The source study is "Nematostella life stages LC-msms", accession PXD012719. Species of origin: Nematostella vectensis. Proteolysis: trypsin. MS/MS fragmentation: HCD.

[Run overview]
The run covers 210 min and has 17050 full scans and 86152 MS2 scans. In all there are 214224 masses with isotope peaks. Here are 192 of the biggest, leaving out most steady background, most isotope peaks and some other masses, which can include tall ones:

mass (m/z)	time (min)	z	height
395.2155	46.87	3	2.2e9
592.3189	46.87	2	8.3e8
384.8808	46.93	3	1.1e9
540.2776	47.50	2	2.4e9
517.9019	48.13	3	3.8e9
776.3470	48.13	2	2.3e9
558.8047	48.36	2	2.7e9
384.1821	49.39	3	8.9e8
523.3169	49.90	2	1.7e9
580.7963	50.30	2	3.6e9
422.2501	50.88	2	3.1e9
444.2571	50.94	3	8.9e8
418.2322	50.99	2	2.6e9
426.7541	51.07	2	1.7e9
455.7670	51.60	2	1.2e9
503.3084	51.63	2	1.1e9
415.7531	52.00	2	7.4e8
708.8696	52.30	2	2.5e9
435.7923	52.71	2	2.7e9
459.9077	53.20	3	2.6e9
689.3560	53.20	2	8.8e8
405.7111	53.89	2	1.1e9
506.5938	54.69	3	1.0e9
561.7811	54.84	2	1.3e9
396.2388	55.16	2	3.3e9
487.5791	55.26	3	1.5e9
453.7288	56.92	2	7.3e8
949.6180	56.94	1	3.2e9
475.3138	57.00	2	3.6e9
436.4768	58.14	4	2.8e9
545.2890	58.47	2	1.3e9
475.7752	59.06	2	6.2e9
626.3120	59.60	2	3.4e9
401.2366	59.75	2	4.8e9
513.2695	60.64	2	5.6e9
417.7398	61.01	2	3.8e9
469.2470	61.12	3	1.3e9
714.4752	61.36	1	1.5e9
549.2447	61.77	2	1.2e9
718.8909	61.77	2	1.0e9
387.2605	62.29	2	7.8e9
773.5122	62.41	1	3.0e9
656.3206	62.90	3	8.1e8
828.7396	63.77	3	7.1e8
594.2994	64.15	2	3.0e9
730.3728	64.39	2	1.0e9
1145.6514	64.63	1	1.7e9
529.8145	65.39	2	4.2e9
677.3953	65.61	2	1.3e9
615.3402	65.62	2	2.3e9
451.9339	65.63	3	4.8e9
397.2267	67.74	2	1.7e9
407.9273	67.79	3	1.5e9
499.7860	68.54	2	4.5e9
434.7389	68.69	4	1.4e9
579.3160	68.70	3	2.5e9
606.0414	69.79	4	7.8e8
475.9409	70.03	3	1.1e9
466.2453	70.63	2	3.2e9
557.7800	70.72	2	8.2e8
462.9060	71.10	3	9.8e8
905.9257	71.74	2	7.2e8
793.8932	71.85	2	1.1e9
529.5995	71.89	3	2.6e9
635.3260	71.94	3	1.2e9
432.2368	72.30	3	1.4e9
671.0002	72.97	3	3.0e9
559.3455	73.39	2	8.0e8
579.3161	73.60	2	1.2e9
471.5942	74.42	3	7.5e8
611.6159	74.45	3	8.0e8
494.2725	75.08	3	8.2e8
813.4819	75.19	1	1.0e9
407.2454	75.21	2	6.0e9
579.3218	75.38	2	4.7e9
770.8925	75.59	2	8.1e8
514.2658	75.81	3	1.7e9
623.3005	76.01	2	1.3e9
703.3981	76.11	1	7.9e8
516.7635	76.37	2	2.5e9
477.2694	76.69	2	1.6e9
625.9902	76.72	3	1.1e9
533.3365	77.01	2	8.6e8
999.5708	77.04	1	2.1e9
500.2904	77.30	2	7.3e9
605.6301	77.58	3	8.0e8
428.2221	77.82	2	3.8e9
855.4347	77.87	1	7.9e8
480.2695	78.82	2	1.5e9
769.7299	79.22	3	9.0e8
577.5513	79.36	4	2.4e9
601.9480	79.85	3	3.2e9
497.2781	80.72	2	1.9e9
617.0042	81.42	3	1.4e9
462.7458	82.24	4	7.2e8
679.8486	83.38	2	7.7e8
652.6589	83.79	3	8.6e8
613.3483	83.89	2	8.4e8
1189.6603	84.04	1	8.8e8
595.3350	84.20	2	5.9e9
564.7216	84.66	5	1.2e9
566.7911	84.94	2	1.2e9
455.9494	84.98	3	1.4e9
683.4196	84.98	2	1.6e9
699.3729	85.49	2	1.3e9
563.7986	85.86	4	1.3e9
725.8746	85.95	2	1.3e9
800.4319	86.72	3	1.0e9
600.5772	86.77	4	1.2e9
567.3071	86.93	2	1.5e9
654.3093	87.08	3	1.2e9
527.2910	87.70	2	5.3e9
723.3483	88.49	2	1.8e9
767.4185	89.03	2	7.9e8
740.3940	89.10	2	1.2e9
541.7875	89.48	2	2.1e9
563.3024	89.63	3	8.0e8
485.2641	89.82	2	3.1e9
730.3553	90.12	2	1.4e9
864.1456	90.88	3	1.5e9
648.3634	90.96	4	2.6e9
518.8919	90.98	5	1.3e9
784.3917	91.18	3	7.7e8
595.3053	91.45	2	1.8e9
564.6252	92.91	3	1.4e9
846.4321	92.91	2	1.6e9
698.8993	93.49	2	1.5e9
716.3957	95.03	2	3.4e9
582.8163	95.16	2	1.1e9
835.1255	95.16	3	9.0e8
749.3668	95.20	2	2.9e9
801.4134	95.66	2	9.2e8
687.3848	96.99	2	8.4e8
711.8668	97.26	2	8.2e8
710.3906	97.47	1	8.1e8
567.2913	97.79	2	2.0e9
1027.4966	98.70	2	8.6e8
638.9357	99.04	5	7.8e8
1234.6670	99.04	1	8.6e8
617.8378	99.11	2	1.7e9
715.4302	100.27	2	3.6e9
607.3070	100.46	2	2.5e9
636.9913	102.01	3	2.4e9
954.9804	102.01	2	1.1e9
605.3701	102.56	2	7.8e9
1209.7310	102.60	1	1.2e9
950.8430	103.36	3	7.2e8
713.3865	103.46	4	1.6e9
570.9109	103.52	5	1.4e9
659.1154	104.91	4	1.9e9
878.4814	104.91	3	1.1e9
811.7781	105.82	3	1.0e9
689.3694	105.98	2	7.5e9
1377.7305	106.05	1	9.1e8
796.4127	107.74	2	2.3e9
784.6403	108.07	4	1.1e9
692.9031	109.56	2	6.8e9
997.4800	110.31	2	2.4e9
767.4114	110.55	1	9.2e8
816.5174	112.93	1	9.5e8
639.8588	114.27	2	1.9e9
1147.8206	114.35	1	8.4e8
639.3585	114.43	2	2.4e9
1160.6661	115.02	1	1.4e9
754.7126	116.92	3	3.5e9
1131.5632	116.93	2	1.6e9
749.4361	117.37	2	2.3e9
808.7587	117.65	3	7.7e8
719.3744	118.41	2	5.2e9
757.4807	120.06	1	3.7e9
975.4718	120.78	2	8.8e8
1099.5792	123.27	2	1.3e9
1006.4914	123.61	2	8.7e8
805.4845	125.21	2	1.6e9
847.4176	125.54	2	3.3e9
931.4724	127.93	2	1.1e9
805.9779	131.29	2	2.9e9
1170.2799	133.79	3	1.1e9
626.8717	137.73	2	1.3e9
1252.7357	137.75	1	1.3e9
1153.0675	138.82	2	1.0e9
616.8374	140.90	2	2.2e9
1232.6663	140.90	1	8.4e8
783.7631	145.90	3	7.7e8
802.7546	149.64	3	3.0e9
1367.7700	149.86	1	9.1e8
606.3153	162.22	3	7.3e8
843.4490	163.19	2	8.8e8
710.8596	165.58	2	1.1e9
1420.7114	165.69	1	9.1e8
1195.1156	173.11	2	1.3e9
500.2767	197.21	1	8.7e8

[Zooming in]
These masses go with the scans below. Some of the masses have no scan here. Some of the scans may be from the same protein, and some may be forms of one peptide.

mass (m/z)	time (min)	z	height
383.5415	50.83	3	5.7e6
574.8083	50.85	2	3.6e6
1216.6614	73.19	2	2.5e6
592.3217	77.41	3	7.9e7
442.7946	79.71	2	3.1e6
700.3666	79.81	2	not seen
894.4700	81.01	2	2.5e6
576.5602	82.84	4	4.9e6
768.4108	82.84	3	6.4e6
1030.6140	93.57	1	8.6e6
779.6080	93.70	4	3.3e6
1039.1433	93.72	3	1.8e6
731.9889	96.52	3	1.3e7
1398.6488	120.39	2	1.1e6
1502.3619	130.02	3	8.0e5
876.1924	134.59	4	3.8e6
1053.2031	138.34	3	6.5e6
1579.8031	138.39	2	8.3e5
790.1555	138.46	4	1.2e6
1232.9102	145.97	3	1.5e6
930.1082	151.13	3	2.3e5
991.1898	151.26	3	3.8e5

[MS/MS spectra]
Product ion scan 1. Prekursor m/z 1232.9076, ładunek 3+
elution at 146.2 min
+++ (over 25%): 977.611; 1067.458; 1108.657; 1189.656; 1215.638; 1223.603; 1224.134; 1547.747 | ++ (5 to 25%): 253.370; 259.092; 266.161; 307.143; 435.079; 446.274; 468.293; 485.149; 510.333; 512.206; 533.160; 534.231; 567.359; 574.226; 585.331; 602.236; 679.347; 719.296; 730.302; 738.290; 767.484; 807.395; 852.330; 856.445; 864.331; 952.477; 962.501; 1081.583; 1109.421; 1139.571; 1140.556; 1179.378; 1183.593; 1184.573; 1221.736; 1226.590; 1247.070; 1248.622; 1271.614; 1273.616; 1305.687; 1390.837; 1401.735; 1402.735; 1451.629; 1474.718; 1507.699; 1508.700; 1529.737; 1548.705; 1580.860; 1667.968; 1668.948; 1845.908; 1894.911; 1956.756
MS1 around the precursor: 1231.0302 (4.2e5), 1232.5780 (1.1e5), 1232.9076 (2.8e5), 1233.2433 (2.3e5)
Interpretation: EEEDVGAGDQ(deam)GLMFGYATDETEELMPLTVVLAHK isolated at M+1
Certainty: 65%
Next best: EEEDVGAGDQGLMFGYATDETEELMPLTVVLAHK isolated at M+2 25%
The 1 Da shift has two readings: isotope or deamidation.
What each peak is (top candidate): b2 at 259.092; y2-H2O at 266.161; y4 at 468.293; b4-H2O at 485.149; y5 at 567.359; b5 at 602.236; b7 at 730.302; y7 at 767.484; y9 at 977.611; y10 at 1108.657; y11 at 1221.736; p-H2O+++ at 1226.590; y27-H2O++ at 1474.718; y29++ at 1547.747; y14 at 1580.860

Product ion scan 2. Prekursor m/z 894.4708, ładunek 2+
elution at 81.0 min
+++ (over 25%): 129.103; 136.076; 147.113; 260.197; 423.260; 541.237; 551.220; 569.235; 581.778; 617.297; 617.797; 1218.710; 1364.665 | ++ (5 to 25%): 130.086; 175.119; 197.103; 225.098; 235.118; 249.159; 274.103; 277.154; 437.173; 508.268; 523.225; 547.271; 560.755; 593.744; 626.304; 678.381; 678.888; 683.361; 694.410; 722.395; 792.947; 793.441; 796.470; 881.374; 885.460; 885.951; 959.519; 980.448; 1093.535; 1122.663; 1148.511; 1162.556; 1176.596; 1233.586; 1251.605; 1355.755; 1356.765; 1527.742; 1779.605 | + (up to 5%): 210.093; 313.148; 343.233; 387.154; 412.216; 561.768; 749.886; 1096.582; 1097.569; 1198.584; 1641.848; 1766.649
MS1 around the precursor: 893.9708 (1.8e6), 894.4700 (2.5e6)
Interpretation: SDAASHPSQVLSAIYIK isolated at M+1
Certainty: 99%
Next best: nothing close
What each peak is: y1-H2O at 129.103; y1-NH3 at 130.086; imm(Y) at 136.076; y1 at 147.113; internal-SH-CO at 197.103; internal-SH at 225.098; internal-HP at 235.118; internal-IY-CO at 249.159; y2 at 260.197; b3 at 274.103; internal-IY at 277.154; internal-PSQ at 313.148; internal-PSQV at 412.216; y3 at 423.260; a6 at 541.237; b11++ at 547.271; b6-H2O at 551.220; b6 at 569.235; b12-H2O++ at 581.778; b13-H2O++ at 617.297; b13-NH3++ at 617.797; b13++ at 626.304; y12++ at 678.381; y12++ isotope at 678.888; y6 at 694.410; y15++ at 792.947; b9 at 881.374; p-NH3++ at 885.460; b10 at 980.448; b11 at 1093.535; b12-H2O at 1162.556; y11 at 1218.710; b13-H2O at 1233.586; b13 at 1251.605; y12 at 1355.755; y12 isotope at 1356.765; b14 at 1364.665; b15 at 1527.742

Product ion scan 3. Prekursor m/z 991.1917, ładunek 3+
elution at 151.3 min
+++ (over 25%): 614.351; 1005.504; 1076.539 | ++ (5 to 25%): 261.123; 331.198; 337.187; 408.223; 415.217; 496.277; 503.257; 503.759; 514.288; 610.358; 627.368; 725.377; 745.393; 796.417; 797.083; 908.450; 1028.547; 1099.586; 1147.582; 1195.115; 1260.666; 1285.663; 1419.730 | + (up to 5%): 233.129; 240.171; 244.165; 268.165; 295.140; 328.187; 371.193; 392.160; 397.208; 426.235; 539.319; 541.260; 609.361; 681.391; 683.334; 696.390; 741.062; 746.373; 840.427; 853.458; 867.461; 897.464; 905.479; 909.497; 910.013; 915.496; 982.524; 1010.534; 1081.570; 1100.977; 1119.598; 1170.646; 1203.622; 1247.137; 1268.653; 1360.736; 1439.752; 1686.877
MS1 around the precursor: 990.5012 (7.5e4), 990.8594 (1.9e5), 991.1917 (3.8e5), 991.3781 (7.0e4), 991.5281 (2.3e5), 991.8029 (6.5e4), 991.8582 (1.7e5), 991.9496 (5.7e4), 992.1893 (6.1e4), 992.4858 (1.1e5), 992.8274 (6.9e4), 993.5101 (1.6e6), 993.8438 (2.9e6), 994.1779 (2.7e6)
Interpretation: SVLDVLSSGGLAADPGLSALAAPYMPSVSPK isolated at M+1
Certainty: 99%
Next best: nothing close
What each peak is: internal-PY-CO at 233.129; y2 at 244.165; internal-PY at 261.123; internal-PGL at 268.165; internal-VLD at 328.187; y3 at 331.198; internal-LAAD at 371.193; b4-H2O at 397.208; b4 at 415.217; internal-PGLSA at 426.235; b5-H2O at 496.277; y9++ at 503.257; y9++ isotope at 503.759; b5 at 514.288; internal-PGLSAL at 539.319; b6-H2O at 609.361; y6 at 614.351; b6 at 627.368; b7-H2O at 696.390; y7 at 745.393; b10-H2O at 897.464; y8 at 908.450; b10 at 915.496; y9 at 1005.504; b11-H2O at 1010.534; b11 at 1028.547; y10 at 1076.539; b12-H2O at 1081.570; b12 at 1099.586; y11 at 1147.582; b13 at 1170.646; y12 at 1260.666; b14 at 1285.663; b16 at 1439.752

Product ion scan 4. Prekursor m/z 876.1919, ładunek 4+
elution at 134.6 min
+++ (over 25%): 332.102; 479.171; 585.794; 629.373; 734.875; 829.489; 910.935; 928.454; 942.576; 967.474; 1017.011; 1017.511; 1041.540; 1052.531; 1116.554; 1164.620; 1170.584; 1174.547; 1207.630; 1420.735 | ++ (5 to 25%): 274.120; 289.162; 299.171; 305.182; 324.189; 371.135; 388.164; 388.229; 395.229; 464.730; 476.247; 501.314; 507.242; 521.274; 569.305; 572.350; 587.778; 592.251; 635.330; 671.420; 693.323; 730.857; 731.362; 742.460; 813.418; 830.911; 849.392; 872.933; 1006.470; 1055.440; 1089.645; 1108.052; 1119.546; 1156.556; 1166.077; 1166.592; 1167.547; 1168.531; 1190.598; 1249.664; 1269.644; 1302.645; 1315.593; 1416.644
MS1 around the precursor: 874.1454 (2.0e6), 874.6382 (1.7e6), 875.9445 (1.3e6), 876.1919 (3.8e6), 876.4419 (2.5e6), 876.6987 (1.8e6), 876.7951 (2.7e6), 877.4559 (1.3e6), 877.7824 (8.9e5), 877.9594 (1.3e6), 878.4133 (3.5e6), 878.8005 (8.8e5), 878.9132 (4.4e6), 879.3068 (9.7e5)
Interpretation: SLRPDLMDLEVQAVLC(cam)SLSAKPAGGAQWSDSAK isolated at M+1
Certainty: 99%
Next best: nothing close
What each peak is: internal-LC(cam) at 274.120; internal-VQA at 299.171; y3 at 305.182; b8++ at 464.730; y5 at 507.242; b9++ at 521.274; b5 at 569.305; b10++ at 585.794; y12++ at 587.778; b11++ at 635.330; y6 at 693.323; y15++ at 730.857; y15++ isotope at 731.362; b13++ at 734.875; y17++ at 830.911; y18++ at 910.935; b8 at 928.454; y19++ at 967.474; y10 at 1006.470; y20++ at 1017.011; y20++ isotope at 1017.511; b9 at 1041.540; y21++ at 1052.531; y22-NH3++ at 1108.052; y22++ at 1116.554; b10 at 1170.584; y12 at 1174.547; b11 at 1269.644; y13 at 1302.645

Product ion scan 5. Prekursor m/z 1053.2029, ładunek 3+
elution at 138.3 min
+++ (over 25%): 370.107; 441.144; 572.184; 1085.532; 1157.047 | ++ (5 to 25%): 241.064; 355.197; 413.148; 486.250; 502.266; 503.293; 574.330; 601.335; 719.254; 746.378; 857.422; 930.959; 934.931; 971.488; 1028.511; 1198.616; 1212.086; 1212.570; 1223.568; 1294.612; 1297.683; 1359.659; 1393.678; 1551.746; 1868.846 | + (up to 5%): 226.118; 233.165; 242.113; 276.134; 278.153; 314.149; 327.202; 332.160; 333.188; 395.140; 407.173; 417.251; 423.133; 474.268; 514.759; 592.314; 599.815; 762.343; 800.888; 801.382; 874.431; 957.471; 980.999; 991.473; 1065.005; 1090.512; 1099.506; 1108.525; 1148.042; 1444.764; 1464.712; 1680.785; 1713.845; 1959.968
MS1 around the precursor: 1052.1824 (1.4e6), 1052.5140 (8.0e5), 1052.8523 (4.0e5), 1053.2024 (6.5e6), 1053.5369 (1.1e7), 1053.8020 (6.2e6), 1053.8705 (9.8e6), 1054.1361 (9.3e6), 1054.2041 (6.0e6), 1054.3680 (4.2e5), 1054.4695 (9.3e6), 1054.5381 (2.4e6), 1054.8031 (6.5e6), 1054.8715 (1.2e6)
Interpretation: FLDEDTIFHLQPSGLFVIGGPQGDAGLTGR
Certainty: 90%
Next best: nothing close
What each peak is: a2 at 233.165; internal-PSG at 242.113; internal-VIGG at 327.202; y3 at 333.188; internal-PSGL at 355.197; internal-GLFV at 417.251; y10++ at 486.250; internal-PSGLF at 502.266; y5 at 503.293; y11++ at 514.759; y6 at 574.330; y13++ at 599.815; internal-PSGLFV at 601.335; y8 at 746.378; b14++ at 800.888; b15++ at 857.422; y9 at 874.431; b16++ at 930.959; y10 at 971.488; y11 at 1028.511; y12 at 1085.532; y13 at 1198.616; y14 at 1297.683; b11 at 1359.659; y15 at 1444.764; b15 at 1713.845; b17 at 1959.968

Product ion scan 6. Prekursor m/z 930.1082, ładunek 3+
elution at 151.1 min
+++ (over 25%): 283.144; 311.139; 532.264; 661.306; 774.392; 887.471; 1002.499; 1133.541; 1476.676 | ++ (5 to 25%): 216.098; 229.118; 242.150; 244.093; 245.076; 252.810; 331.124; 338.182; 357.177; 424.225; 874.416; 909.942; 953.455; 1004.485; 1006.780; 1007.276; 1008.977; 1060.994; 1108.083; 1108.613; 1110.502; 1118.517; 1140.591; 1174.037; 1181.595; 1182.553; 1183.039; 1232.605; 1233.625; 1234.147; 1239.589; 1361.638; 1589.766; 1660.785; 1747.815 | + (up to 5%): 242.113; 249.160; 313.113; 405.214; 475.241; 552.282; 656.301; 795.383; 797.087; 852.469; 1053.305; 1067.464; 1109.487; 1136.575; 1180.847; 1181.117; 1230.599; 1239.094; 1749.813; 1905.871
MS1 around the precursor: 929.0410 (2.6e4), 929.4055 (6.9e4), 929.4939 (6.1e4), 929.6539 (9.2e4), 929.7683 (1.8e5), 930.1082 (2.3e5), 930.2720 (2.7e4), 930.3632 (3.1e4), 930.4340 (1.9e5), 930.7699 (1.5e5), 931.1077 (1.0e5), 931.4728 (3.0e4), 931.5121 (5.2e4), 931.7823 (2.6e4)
Interpretation: FYLQDSQSASALDEVMDLLEGHYR isolated at M+1
Certainty: 99%
Next best: nothing close
What each peak is: internal-SQ at 216.098; internal-LD at 229.118; internal-LQ at 242.150; internal-QD at 244.093; internal-DE at 245.076; a2 at 283.144; b2 at 311.139; internal-QDS-H2O at 313.113; internal-QDS at 331.124; y2 at 338.182; internal-LQD at 357.177; internal-YLQ at 405.214; b3 at 424.225; y3 at 475.241; y4 at 532.264; b4 at 552.282; y5 at 661.306; y6 at 774.392; y13++ at 795.383; y15++ at 874.416; y7 at 887.471; y16++ at 909.942; y17++ at 953.455; y8 at 1002.499; y18-NH3++ at 1008.977; y19++ at 1060.994; b10-H2O at 1109.487; y20++ at 1118.517; y9 at 1133.541; y21-NH3++ at 1174.037; y21++ at 1182.553; y10 at 1232.605; y22++ at 1239.094; y22++ isotope at 1239.589; y11 at 1361.638; y12 at 1476.676; y13 at 1589.766; y14 at 1660.785; y15 at 1747.815; y17 at 1905.871

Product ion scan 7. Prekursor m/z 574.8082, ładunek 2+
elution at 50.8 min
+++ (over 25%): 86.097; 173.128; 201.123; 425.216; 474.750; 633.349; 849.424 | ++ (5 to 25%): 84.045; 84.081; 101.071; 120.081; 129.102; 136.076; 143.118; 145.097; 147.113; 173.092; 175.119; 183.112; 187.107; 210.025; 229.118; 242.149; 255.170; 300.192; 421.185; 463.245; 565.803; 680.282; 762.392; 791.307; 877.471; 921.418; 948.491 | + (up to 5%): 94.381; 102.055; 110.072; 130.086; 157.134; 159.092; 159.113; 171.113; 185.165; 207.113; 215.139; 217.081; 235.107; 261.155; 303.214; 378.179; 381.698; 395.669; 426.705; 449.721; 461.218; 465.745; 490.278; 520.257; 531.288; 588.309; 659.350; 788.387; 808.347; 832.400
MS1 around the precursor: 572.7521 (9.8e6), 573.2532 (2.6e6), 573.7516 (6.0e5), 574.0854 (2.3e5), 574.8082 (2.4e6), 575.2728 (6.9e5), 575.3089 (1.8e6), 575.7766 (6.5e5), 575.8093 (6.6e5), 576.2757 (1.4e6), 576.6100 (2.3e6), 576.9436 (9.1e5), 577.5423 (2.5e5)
Interpretation: SLVSEGLC(cam)KR
Certainty: 99%
Next best: nothing close
What each peak is: imm(E-H2O) at 84.045; imm(K-NH3) at 84.081; imm(L/I) at 86.097; imm(E) at 102.055; internal-GL-CO at 143.118; internal-VS-CO at 159.113; internal-GL at 171.113; a2 at 173.128; y1 at 175.119; b2-H2O at 183.112; internal-VS at 187.107; b2 at 201.123; internal-SE at 217.081; b3 at 300.192; y2 at 303.214; y6++ at 381.698; y7++ at 425.216; y3 at 463.245; y8-H2O++ at 465.745; y8++ at 474.750; y9++ at 531.288; p-H2O++ at 565.803; y5 at 633.349; y6 at 762.392; y7-NH3 at 832.400; y7 at 849.424; y8 at 948.491

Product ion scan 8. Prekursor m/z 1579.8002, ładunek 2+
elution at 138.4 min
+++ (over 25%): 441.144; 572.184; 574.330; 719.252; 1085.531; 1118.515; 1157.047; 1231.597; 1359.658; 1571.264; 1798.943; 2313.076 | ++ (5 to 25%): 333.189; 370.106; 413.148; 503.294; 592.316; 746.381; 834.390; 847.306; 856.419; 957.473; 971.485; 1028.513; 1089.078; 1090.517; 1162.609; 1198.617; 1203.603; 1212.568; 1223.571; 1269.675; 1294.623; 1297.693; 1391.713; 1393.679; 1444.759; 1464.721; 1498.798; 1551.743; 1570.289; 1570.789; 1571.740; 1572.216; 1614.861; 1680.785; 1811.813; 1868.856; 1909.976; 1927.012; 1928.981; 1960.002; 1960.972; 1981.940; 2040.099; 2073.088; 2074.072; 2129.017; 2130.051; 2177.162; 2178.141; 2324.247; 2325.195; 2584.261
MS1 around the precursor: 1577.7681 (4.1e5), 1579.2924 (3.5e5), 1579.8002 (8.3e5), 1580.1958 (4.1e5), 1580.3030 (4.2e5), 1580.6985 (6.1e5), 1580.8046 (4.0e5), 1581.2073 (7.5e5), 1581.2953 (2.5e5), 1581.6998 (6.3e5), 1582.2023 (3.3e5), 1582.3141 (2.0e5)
Interpretation: FLDEDTIFHLQPSGLFVIGGPQGDAGLTGR isolated at M+1
Certainty: 99%
Next best: nothing close
What each peak is: y3 at 333.189; y5 at 503.294; y6 at 574.330; y8 at 746.381; b7 at 834.390; y9-H2O at 856.419; y10 at 971.485; y11 at 1028.513; y12 at 1085.531; y22++ at 1089.078; a9 at 1090.517; b9 at 1118.515; y23++ at 1162.609; y13 at 1198.617; a10 at 1203.603; b10 at 1231.597; y25++ at 1269.675; y14 at 1297.693; b11 at 1359.658; y27++ at 1391.713; y15 at 1444.759; p-H2O++ at 1570.289; p-NH3++ at 1570.789; y17 at 1614.861; y19 at 1798.943; y20-NH3 at 1909.976; y20 at 1927.012; b17 at 1960.002; y21 at 2040.099; b18 at 2073.088; y22 at 2177.162; y23 at 2324.247; b24 at 2584.261

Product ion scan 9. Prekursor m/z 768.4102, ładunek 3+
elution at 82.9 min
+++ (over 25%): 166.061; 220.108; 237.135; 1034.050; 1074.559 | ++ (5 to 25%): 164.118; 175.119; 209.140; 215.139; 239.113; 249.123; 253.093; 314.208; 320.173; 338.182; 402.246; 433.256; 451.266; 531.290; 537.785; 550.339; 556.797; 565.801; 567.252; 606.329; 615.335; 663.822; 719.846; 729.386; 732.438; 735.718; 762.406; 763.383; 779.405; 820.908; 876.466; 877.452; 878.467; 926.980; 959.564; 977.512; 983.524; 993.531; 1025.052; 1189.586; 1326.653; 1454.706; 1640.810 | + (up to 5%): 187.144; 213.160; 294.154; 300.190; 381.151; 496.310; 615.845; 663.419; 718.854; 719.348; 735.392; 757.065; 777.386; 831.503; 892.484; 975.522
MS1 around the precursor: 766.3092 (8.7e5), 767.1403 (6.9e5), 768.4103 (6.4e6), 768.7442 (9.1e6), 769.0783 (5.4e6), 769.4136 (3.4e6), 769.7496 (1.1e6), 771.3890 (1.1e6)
Interpretation: VHTIVISVQHDPTITMENLR
Certainty: 99%
Next best: nothing close
What each peak is: y1 at 175.119; internal-TI-CO at 187.144; a2 at 209.140; internal-IV at 213.160; internal-TI at 215.139; b2 at 237.135; internal-HT at 239.113; internal-HD at 253.093; internal-VIS at 300.190; internal-TIV at 314.208; b3-H2O at 320.173; b3 at 338.182; internal-QHD at 381.151; y3 at 402.246; b4-H2O at 433.256; b4 at 451.266; y4 at 531.290; y9++ at 537.785; b5 at 550.339; b11-H2O++ at 606.329; b11++ at 615.335; b6 at 663.419; y11++ at 663.822; y12-H2O++ at 718.854; y12-NH3++ at 719.348; y12-NH3++ isotope at 719.846; b7-H2O at 732.438; y19+++ at 735.392; p-H2O+++ at 762.406; y6 at 763.383; y13++ at 777.386; y14++ at 820.908; b8-H2O at 831.503; y7 at 876.466; y15++ at 877.452; b16-NH3++ at 878.467; y16++ at 926.980; b9-H2O at 959.564; y8 at 977.512; y17++ at 983.524; y18-H2O++ at 1025.052; y18++ at 1034.050; y9 at 1074.559; y10 at 1189.586; y11 at 1326.653; y12 at 1454.706; y14 at 1640.810

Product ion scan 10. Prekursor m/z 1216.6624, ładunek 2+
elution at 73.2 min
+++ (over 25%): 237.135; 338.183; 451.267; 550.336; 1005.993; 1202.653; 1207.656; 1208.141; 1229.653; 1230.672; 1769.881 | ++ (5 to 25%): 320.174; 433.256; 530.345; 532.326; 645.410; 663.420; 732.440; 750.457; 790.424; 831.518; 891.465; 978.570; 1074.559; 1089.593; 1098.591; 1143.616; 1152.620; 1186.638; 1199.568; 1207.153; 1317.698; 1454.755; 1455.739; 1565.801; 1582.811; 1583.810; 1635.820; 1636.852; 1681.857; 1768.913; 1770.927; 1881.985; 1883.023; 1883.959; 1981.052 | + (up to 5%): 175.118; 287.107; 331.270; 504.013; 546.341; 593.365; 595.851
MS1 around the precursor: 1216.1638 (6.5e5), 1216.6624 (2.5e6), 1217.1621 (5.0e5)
Interpretation: VHTIVISVQHDPTITMENLRK isolated at M+1
Certainty: 99%
Next best: nothing close
What each peak is: b2 at 237.135; b3-H2O at 320.174; b3 at 338.183; b4-H2O at 433.256; b4 at 451.267; y4 at 530.345; b5-H2O at 532.326; b5 at 550.336; b6-H2O at 645.410; b6 at 663.420; b7-H2O at 732.440; b7 at 750.457; y6 at 790.424; b8-H2O at 831.518; y7 at 891.465; y19-NH3++ at 1089.593; y10 at 1202.653; p-H2O++ at 1207.153; p-NH3++ at 1207.656; b11 at 1229.653; y11 at 1317.698; y12 at 1454.755; y13-NH3 at 1565.801; y13 at 1582.811; y13 isotope at 1583.810; y14 at 1681.857; y15 at 1768.913; y16 at 1881.985; b17-H2O at 1883.959; y17 at 1981.052

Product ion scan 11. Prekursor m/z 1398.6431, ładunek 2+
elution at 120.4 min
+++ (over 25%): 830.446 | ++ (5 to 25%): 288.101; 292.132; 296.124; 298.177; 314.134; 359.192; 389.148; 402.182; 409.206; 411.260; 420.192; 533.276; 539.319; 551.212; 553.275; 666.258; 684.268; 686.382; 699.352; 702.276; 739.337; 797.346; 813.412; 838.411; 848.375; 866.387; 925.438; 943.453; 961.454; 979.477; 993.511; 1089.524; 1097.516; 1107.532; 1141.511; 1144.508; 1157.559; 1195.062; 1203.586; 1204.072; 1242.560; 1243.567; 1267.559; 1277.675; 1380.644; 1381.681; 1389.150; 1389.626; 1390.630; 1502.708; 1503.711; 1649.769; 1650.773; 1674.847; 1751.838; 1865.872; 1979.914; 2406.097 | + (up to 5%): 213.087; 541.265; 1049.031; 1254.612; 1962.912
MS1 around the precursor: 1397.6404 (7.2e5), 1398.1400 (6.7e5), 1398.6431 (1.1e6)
Interpretation: MEPLDTQNNTFLFTSESVGEGHPDK isolated at M+3
Certainty: 85%
Next best: nothing close
What each peak is: y3 at 359.192; y5 at 553.275; y7 at 739.337; b7-H2O at 797.346; y8 at 838.411; y9 at 925.438; y11 at 1141.511; y12 at 1242.560; y12 isotope at 1243.567; y13 at 1389.626; y13 isotope at 1390.630; y14 at 1502.708; y14 isotope at 1503.711; y15 at 1649.769; y15 isotope at 1650.773

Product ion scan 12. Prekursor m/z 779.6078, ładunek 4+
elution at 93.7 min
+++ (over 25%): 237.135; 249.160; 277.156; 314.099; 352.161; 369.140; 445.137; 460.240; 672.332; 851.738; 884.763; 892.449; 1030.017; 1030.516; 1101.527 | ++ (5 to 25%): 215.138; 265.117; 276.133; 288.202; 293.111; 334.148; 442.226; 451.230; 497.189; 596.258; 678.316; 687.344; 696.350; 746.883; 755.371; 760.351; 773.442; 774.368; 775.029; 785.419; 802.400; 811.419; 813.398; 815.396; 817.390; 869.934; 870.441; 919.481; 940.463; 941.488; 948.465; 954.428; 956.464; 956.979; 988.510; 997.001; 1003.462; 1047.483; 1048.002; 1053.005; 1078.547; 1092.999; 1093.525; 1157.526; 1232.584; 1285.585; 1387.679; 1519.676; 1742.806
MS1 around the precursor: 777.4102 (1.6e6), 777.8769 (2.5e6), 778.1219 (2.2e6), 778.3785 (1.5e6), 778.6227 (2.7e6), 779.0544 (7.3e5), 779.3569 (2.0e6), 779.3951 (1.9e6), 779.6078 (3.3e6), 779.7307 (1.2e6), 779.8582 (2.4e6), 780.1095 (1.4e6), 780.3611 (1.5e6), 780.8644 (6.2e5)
Interpretation: ESDMVDVHPVVC(cam)LNPHQFYC(cam)QVPSEK isolated at M+1
Certainty: 90%
Next best: nothing close
What each peak is: b3-H2O at 314.099; internal-DVH at 352.161; y4-H2O at 442.226; b4-H2O at 445.137; internal-VDVH at 451.230; y4 at 460.240; y12++ at 760.351; y20+++ at 813.398; y21+++ at 851.738; y22+++ at 884.763; y16++ at 1003.462; y17++ at 1053.005; y18-NH3++ at 1092.999; y18++ at 1101.527; y9 at 1157.526; y10 at 1285.585; y12 at 1519.676

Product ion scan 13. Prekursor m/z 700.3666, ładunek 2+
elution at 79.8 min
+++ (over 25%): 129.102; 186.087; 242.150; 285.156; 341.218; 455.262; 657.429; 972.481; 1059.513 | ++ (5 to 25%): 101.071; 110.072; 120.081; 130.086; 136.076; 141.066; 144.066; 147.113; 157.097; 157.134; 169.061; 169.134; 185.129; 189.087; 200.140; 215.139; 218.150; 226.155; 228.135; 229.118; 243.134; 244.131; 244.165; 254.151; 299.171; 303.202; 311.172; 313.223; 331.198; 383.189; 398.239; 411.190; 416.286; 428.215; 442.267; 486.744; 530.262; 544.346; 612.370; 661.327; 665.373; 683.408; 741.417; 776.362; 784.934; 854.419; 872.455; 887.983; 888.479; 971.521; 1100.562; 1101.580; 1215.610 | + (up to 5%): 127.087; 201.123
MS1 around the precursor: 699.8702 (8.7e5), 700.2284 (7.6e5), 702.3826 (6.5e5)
Interpretation: LAGVSPVDGSWSPK
Certainty: 99%
Next best: nothing close
What each peak is: y1-H2O at 129.102; y1-NH3 at 130.086; y1 at 147.113; a2 at 157.134; b2 at 185.129; y2-H2O at 226.155; internal-AGV at 228.135; b3 at 242.150; internal-GVS at 244.131; y2 at 244.165; a4 at 313.223; y3 at 331.198; b4 at 341.218; y9++ at 486.744; y10++ at 530.262; y6 at 661.327; y7 at 776.362; y9 at 972.481; y10 at 1059.513; y12 at 1215.610

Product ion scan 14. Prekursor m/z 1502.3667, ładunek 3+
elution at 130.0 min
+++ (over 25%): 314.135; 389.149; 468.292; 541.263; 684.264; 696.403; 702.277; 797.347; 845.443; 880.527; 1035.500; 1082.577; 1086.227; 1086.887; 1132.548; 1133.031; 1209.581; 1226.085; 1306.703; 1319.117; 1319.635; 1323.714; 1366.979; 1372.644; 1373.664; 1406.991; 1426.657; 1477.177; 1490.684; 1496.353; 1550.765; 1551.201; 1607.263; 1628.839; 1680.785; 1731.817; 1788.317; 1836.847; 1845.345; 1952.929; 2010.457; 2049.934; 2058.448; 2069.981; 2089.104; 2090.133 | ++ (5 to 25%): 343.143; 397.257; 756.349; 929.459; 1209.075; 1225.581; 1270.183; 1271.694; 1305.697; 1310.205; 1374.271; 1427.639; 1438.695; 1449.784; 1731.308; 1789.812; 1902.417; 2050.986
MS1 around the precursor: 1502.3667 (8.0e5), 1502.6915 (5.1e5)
Interpretation: MEPLDTQNNTFLFTSESVGEGHPDKMC(cam)DQISDAILDAHLK isolated at M+1
Certainty: 90%
Next best: nothing close
What each peak is: y3 at 397.257; y4 at 468.292; y6 at 696.403; b7-H2O at 797.347; y8 at 880.527; y16++ at 929.459; y18++ at 1035.500; y10 at 1082.577; y20++ at 1132.548; y22++ at 1225.581; y22++ isotope at 1226.085; y12-H2O at 1305.697; y12-NH3 at 1306.703; y12 at 1323.714; y26++ at 1426.657; y27++ at 1477.177; p-NH3+++ at 1496.353; y29++ at 1607.263; y30++ at 1680.785; y31++ at 1731.308; y31++ isotope at 1731.817; y32++ at 1788.317; y33-NH3++ at 1836.847; y33++ at 1845.345; y18 at 2069.981

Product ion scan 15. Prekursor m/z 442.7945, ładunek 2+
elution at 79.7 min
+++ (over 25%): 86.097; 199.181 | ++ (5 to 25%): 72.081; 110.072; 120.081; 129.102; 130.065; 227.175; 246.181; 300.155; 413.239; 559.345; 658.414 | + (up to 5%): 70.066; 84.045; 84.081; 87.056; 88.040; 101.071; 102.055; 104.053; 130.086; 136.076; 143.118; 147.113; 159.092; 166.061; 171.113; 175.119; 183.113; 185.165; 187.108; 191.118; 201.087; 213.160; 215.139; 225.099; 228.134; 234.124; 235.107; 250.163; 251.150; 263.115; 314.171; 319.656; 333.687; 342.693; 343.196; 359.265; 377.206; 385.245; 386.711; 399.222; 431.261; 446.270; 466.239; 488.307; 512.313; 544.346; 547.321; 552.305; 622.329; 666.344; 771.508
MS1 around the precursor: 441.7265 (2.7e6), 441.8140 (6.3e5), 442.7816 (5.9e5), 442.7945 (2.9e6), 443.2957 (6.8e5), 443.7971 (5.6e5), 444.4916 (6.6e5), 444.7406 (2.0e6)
Interpretation: LLVAEIVK
Certainty: 99%
Next best: nothing close
What each peak is: imm(V) at 72.081; imm(E-H2O) at 84.045; imm(K-NH3) at 84.081; imm(L/I) at 86.097; imm(E) at 102.055; y1-H2O at 129.102; y1-NH3 at 130.086; internal-VA-CO at 143.118; y1 at 147.113; internal-VA at 171.113; internal-LV-CO at 185.165; a2 at 199.181; internal-AE at 201.087; internal-LV at 213.160; b2 at 227.175; y2 at 246.181; internal-VAE at 300.155; internal-AEI at 314.171; y3 at 359.265; internal-LVAE at 413.239; y4 at 488.307; y5 at 559.345; y6 at 658.414

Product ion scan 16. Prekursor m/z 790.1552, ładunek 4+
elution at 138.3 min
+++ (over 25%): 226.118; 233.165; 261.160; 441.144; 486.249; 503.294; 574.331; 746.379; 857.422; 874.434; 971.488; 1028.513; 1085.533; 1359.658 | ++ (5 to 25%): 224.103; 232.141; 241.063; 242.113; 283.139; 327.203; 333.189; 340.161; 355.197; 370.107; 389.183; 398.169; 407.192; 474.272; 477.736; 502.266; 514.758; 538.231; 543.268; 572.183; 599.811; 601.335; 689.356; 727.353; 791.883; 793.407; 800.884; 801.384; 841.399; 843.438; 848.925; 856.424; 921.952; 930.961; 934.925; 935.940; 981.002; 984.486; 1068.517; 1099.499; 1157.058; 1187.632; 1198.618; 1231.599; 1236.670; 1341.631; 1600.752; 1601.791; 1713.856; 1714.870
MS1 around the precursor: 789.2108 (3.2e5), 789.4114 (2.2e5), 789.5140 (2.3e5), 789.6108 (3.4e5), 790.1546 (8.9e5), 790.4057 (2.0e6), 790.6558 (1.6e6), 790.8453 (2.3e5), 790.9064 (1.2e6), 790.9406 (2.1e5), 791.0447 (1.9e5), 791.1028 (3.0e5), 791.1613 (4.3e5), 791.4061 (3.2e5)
Same neutral mass as scan 5, at another charge and at about the same time. Shared peaks include scan 5's y9, y10, y10++, y11, y11++, y12, y13 and y13++.
Interpretation: FLDEDTIFHLQPSGLFVIGGPQGDAGLTGR
Certainty: 99%
Next best: nothing close
What each peak is: internal-PSG-H2O at 224.103; internal-QP at 226.118; y2 at 232.141; a2 at 233.165; internal-PSG at 242.113; b2 at 261.160; internal-GPQ at 283.139; internal-VIGG at 327.203; y3 at 333.189; internal-GGPQ at 340.161; internal-PSGL at 355.197; internal-PQGD at 398.169; y10-NH3++ at 477.736; y10++ at 486.249; internal-PSGLF at 502.266; y5 at 503.294; y11++ at 514.758; y12++ at 543.268; y6 at 574.331; y13++ at 599.811; internal-PSGLFV at 601.335; y7 at 689.356; y8 at 746.379; b14-H2O++ at 791.883; b14++ at 800.884; b14++ isotope at 801.384; y9-H2O at 856.424; b15++ at 857.422; y9 at 874.434; b16-H2O++ at 921.952; b16++ at 930.961; y10 at 971.488; y11 at 1028.513; y12 at 1085.533; y13 at 1198.618; b10 at 1231.599; b11 at 1359.658; b14 at 1600.752; b15 at 1713.856; b15 isotope at 1714.870

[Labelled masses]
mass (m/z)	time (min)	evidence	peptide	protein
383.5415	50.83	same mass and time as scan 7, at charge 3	SLVSEGLC(cam)KR	S-adenosylmethionine synthase (A7SEP5)
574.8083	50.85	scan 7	SLVSEGLC(cam)KR	S-adenosylmethionine synthase (A7SEP5)
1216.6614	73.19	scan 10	VHTIVISVQHDPTITMENLRK isolated at M+1	S-adenosylmethionine synthase (A7SEP5)
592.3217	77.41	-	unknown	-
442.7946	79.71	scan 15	LLVAEIVK	Tudor domain-containing protein (A7SJJ0)
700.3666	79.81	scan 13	LAGVSPVDGSWSPK	Tudor domain-containing protein (A7SJJ0)
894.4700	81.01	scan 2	SDAASHPSQVLSAIYIK isolated at M+1	Tudor domain-containing protein (A7SJJ0)
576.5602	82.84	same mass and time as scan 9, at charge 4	VHTIVISVQHDPTITMENLR	S-adenosylmethionine synthase (A7SEP5)
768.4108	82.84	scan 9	VHTIVISVQHDPTITMENLR	S-adenosylmethionine synthase (A7SEP5)
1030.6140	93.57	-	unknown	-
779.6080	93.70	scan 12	ESDMVDVHPVVC(cam)LNPHQFYC(cam)QVPSEK isolated at M+1	Tudor domain-containing protein (A7SJJ0)
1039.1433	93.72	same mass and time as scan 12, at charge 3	ESDMVDVHPVVC(cam)LNPHQFYC(cam)QVPSEK isolated at M+1	Tudor domain-containing protein (A7SJJ0)
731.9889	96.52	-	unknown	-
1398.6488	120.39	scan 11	MEPLDTQNNTFLFTSESVGEGHPDK isolated at M+3	S-adenosylmethionine synthase (A7SEP5)
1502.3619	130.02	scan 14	MEPLDTQNNTFLFTSESVGEGHPDKMC(cam)DQISDAILDAHLK isolated at M+1	S-adenosylmethionine synthase (A7SEP5)
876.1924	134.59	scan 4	SLRPDLMDLEVQAVLC(cam)SLSAKPAGGAQWSDSAK isolated at M+1	Tudor domain-containing protein (A7SJJ0)
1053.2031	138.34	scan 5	FLDEDTIFHLQPSGLFVIGGPQGDAGLTGR	S-adenosylmethionine synthase (A7SEP5)
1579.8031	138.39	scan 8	FLDEDTIFHLQPSGLFVIGGPQGDAGLTGR isolated at M+1	S-adenosylmethionine synthase (A7SEP5)
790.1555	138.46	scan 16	FLDEDTIFHLQPSGLFVIGGPQGDAGLTGR	S-adenosylmethionine synthase (A7SEP5)
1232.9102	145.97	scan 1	EEEDVGAGDQ(deam)GLMFGYATDETEELMPLTVVLAHK isolated at M+1 (uncertain)	S-adenosylmethionine synthase (A7SEP5)
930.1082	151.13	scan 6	FYLQDSQSASALDEVMDLLEGHYR isolated at M+1	Tudor domain-containing protein (A7SJJ0)
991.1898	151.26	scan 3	SVLDVLSSGGLAADPGLSALAAPYMPSVSPK isolated at M+1	Tudor domain-containing protein (A7SJJ0)

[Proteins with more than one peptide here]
- Scans 1, 5, 7, 8, 9, 10, 11, 14 and 16: 7 peptides of S-adenosylmethionine synthase (NEMVEDRAFT_v1g237177, A7SEP5). These scans cover residues 21-60, 139-172, 213-233, 248-277 and 317-326 of its 407 residues.
- Scans 2, 3, 4, 6, 12, 13 and 15: 7 peptides of Tudor domain-containing protein (NEMVEDRAFT_v1g245679, A7SJJ0). These scans cover residues 182-212, 1068-1091, 1257-1282, 1361-1393, 1404-1411, 1592-1605 and 1849-1865 of its 4037 residues.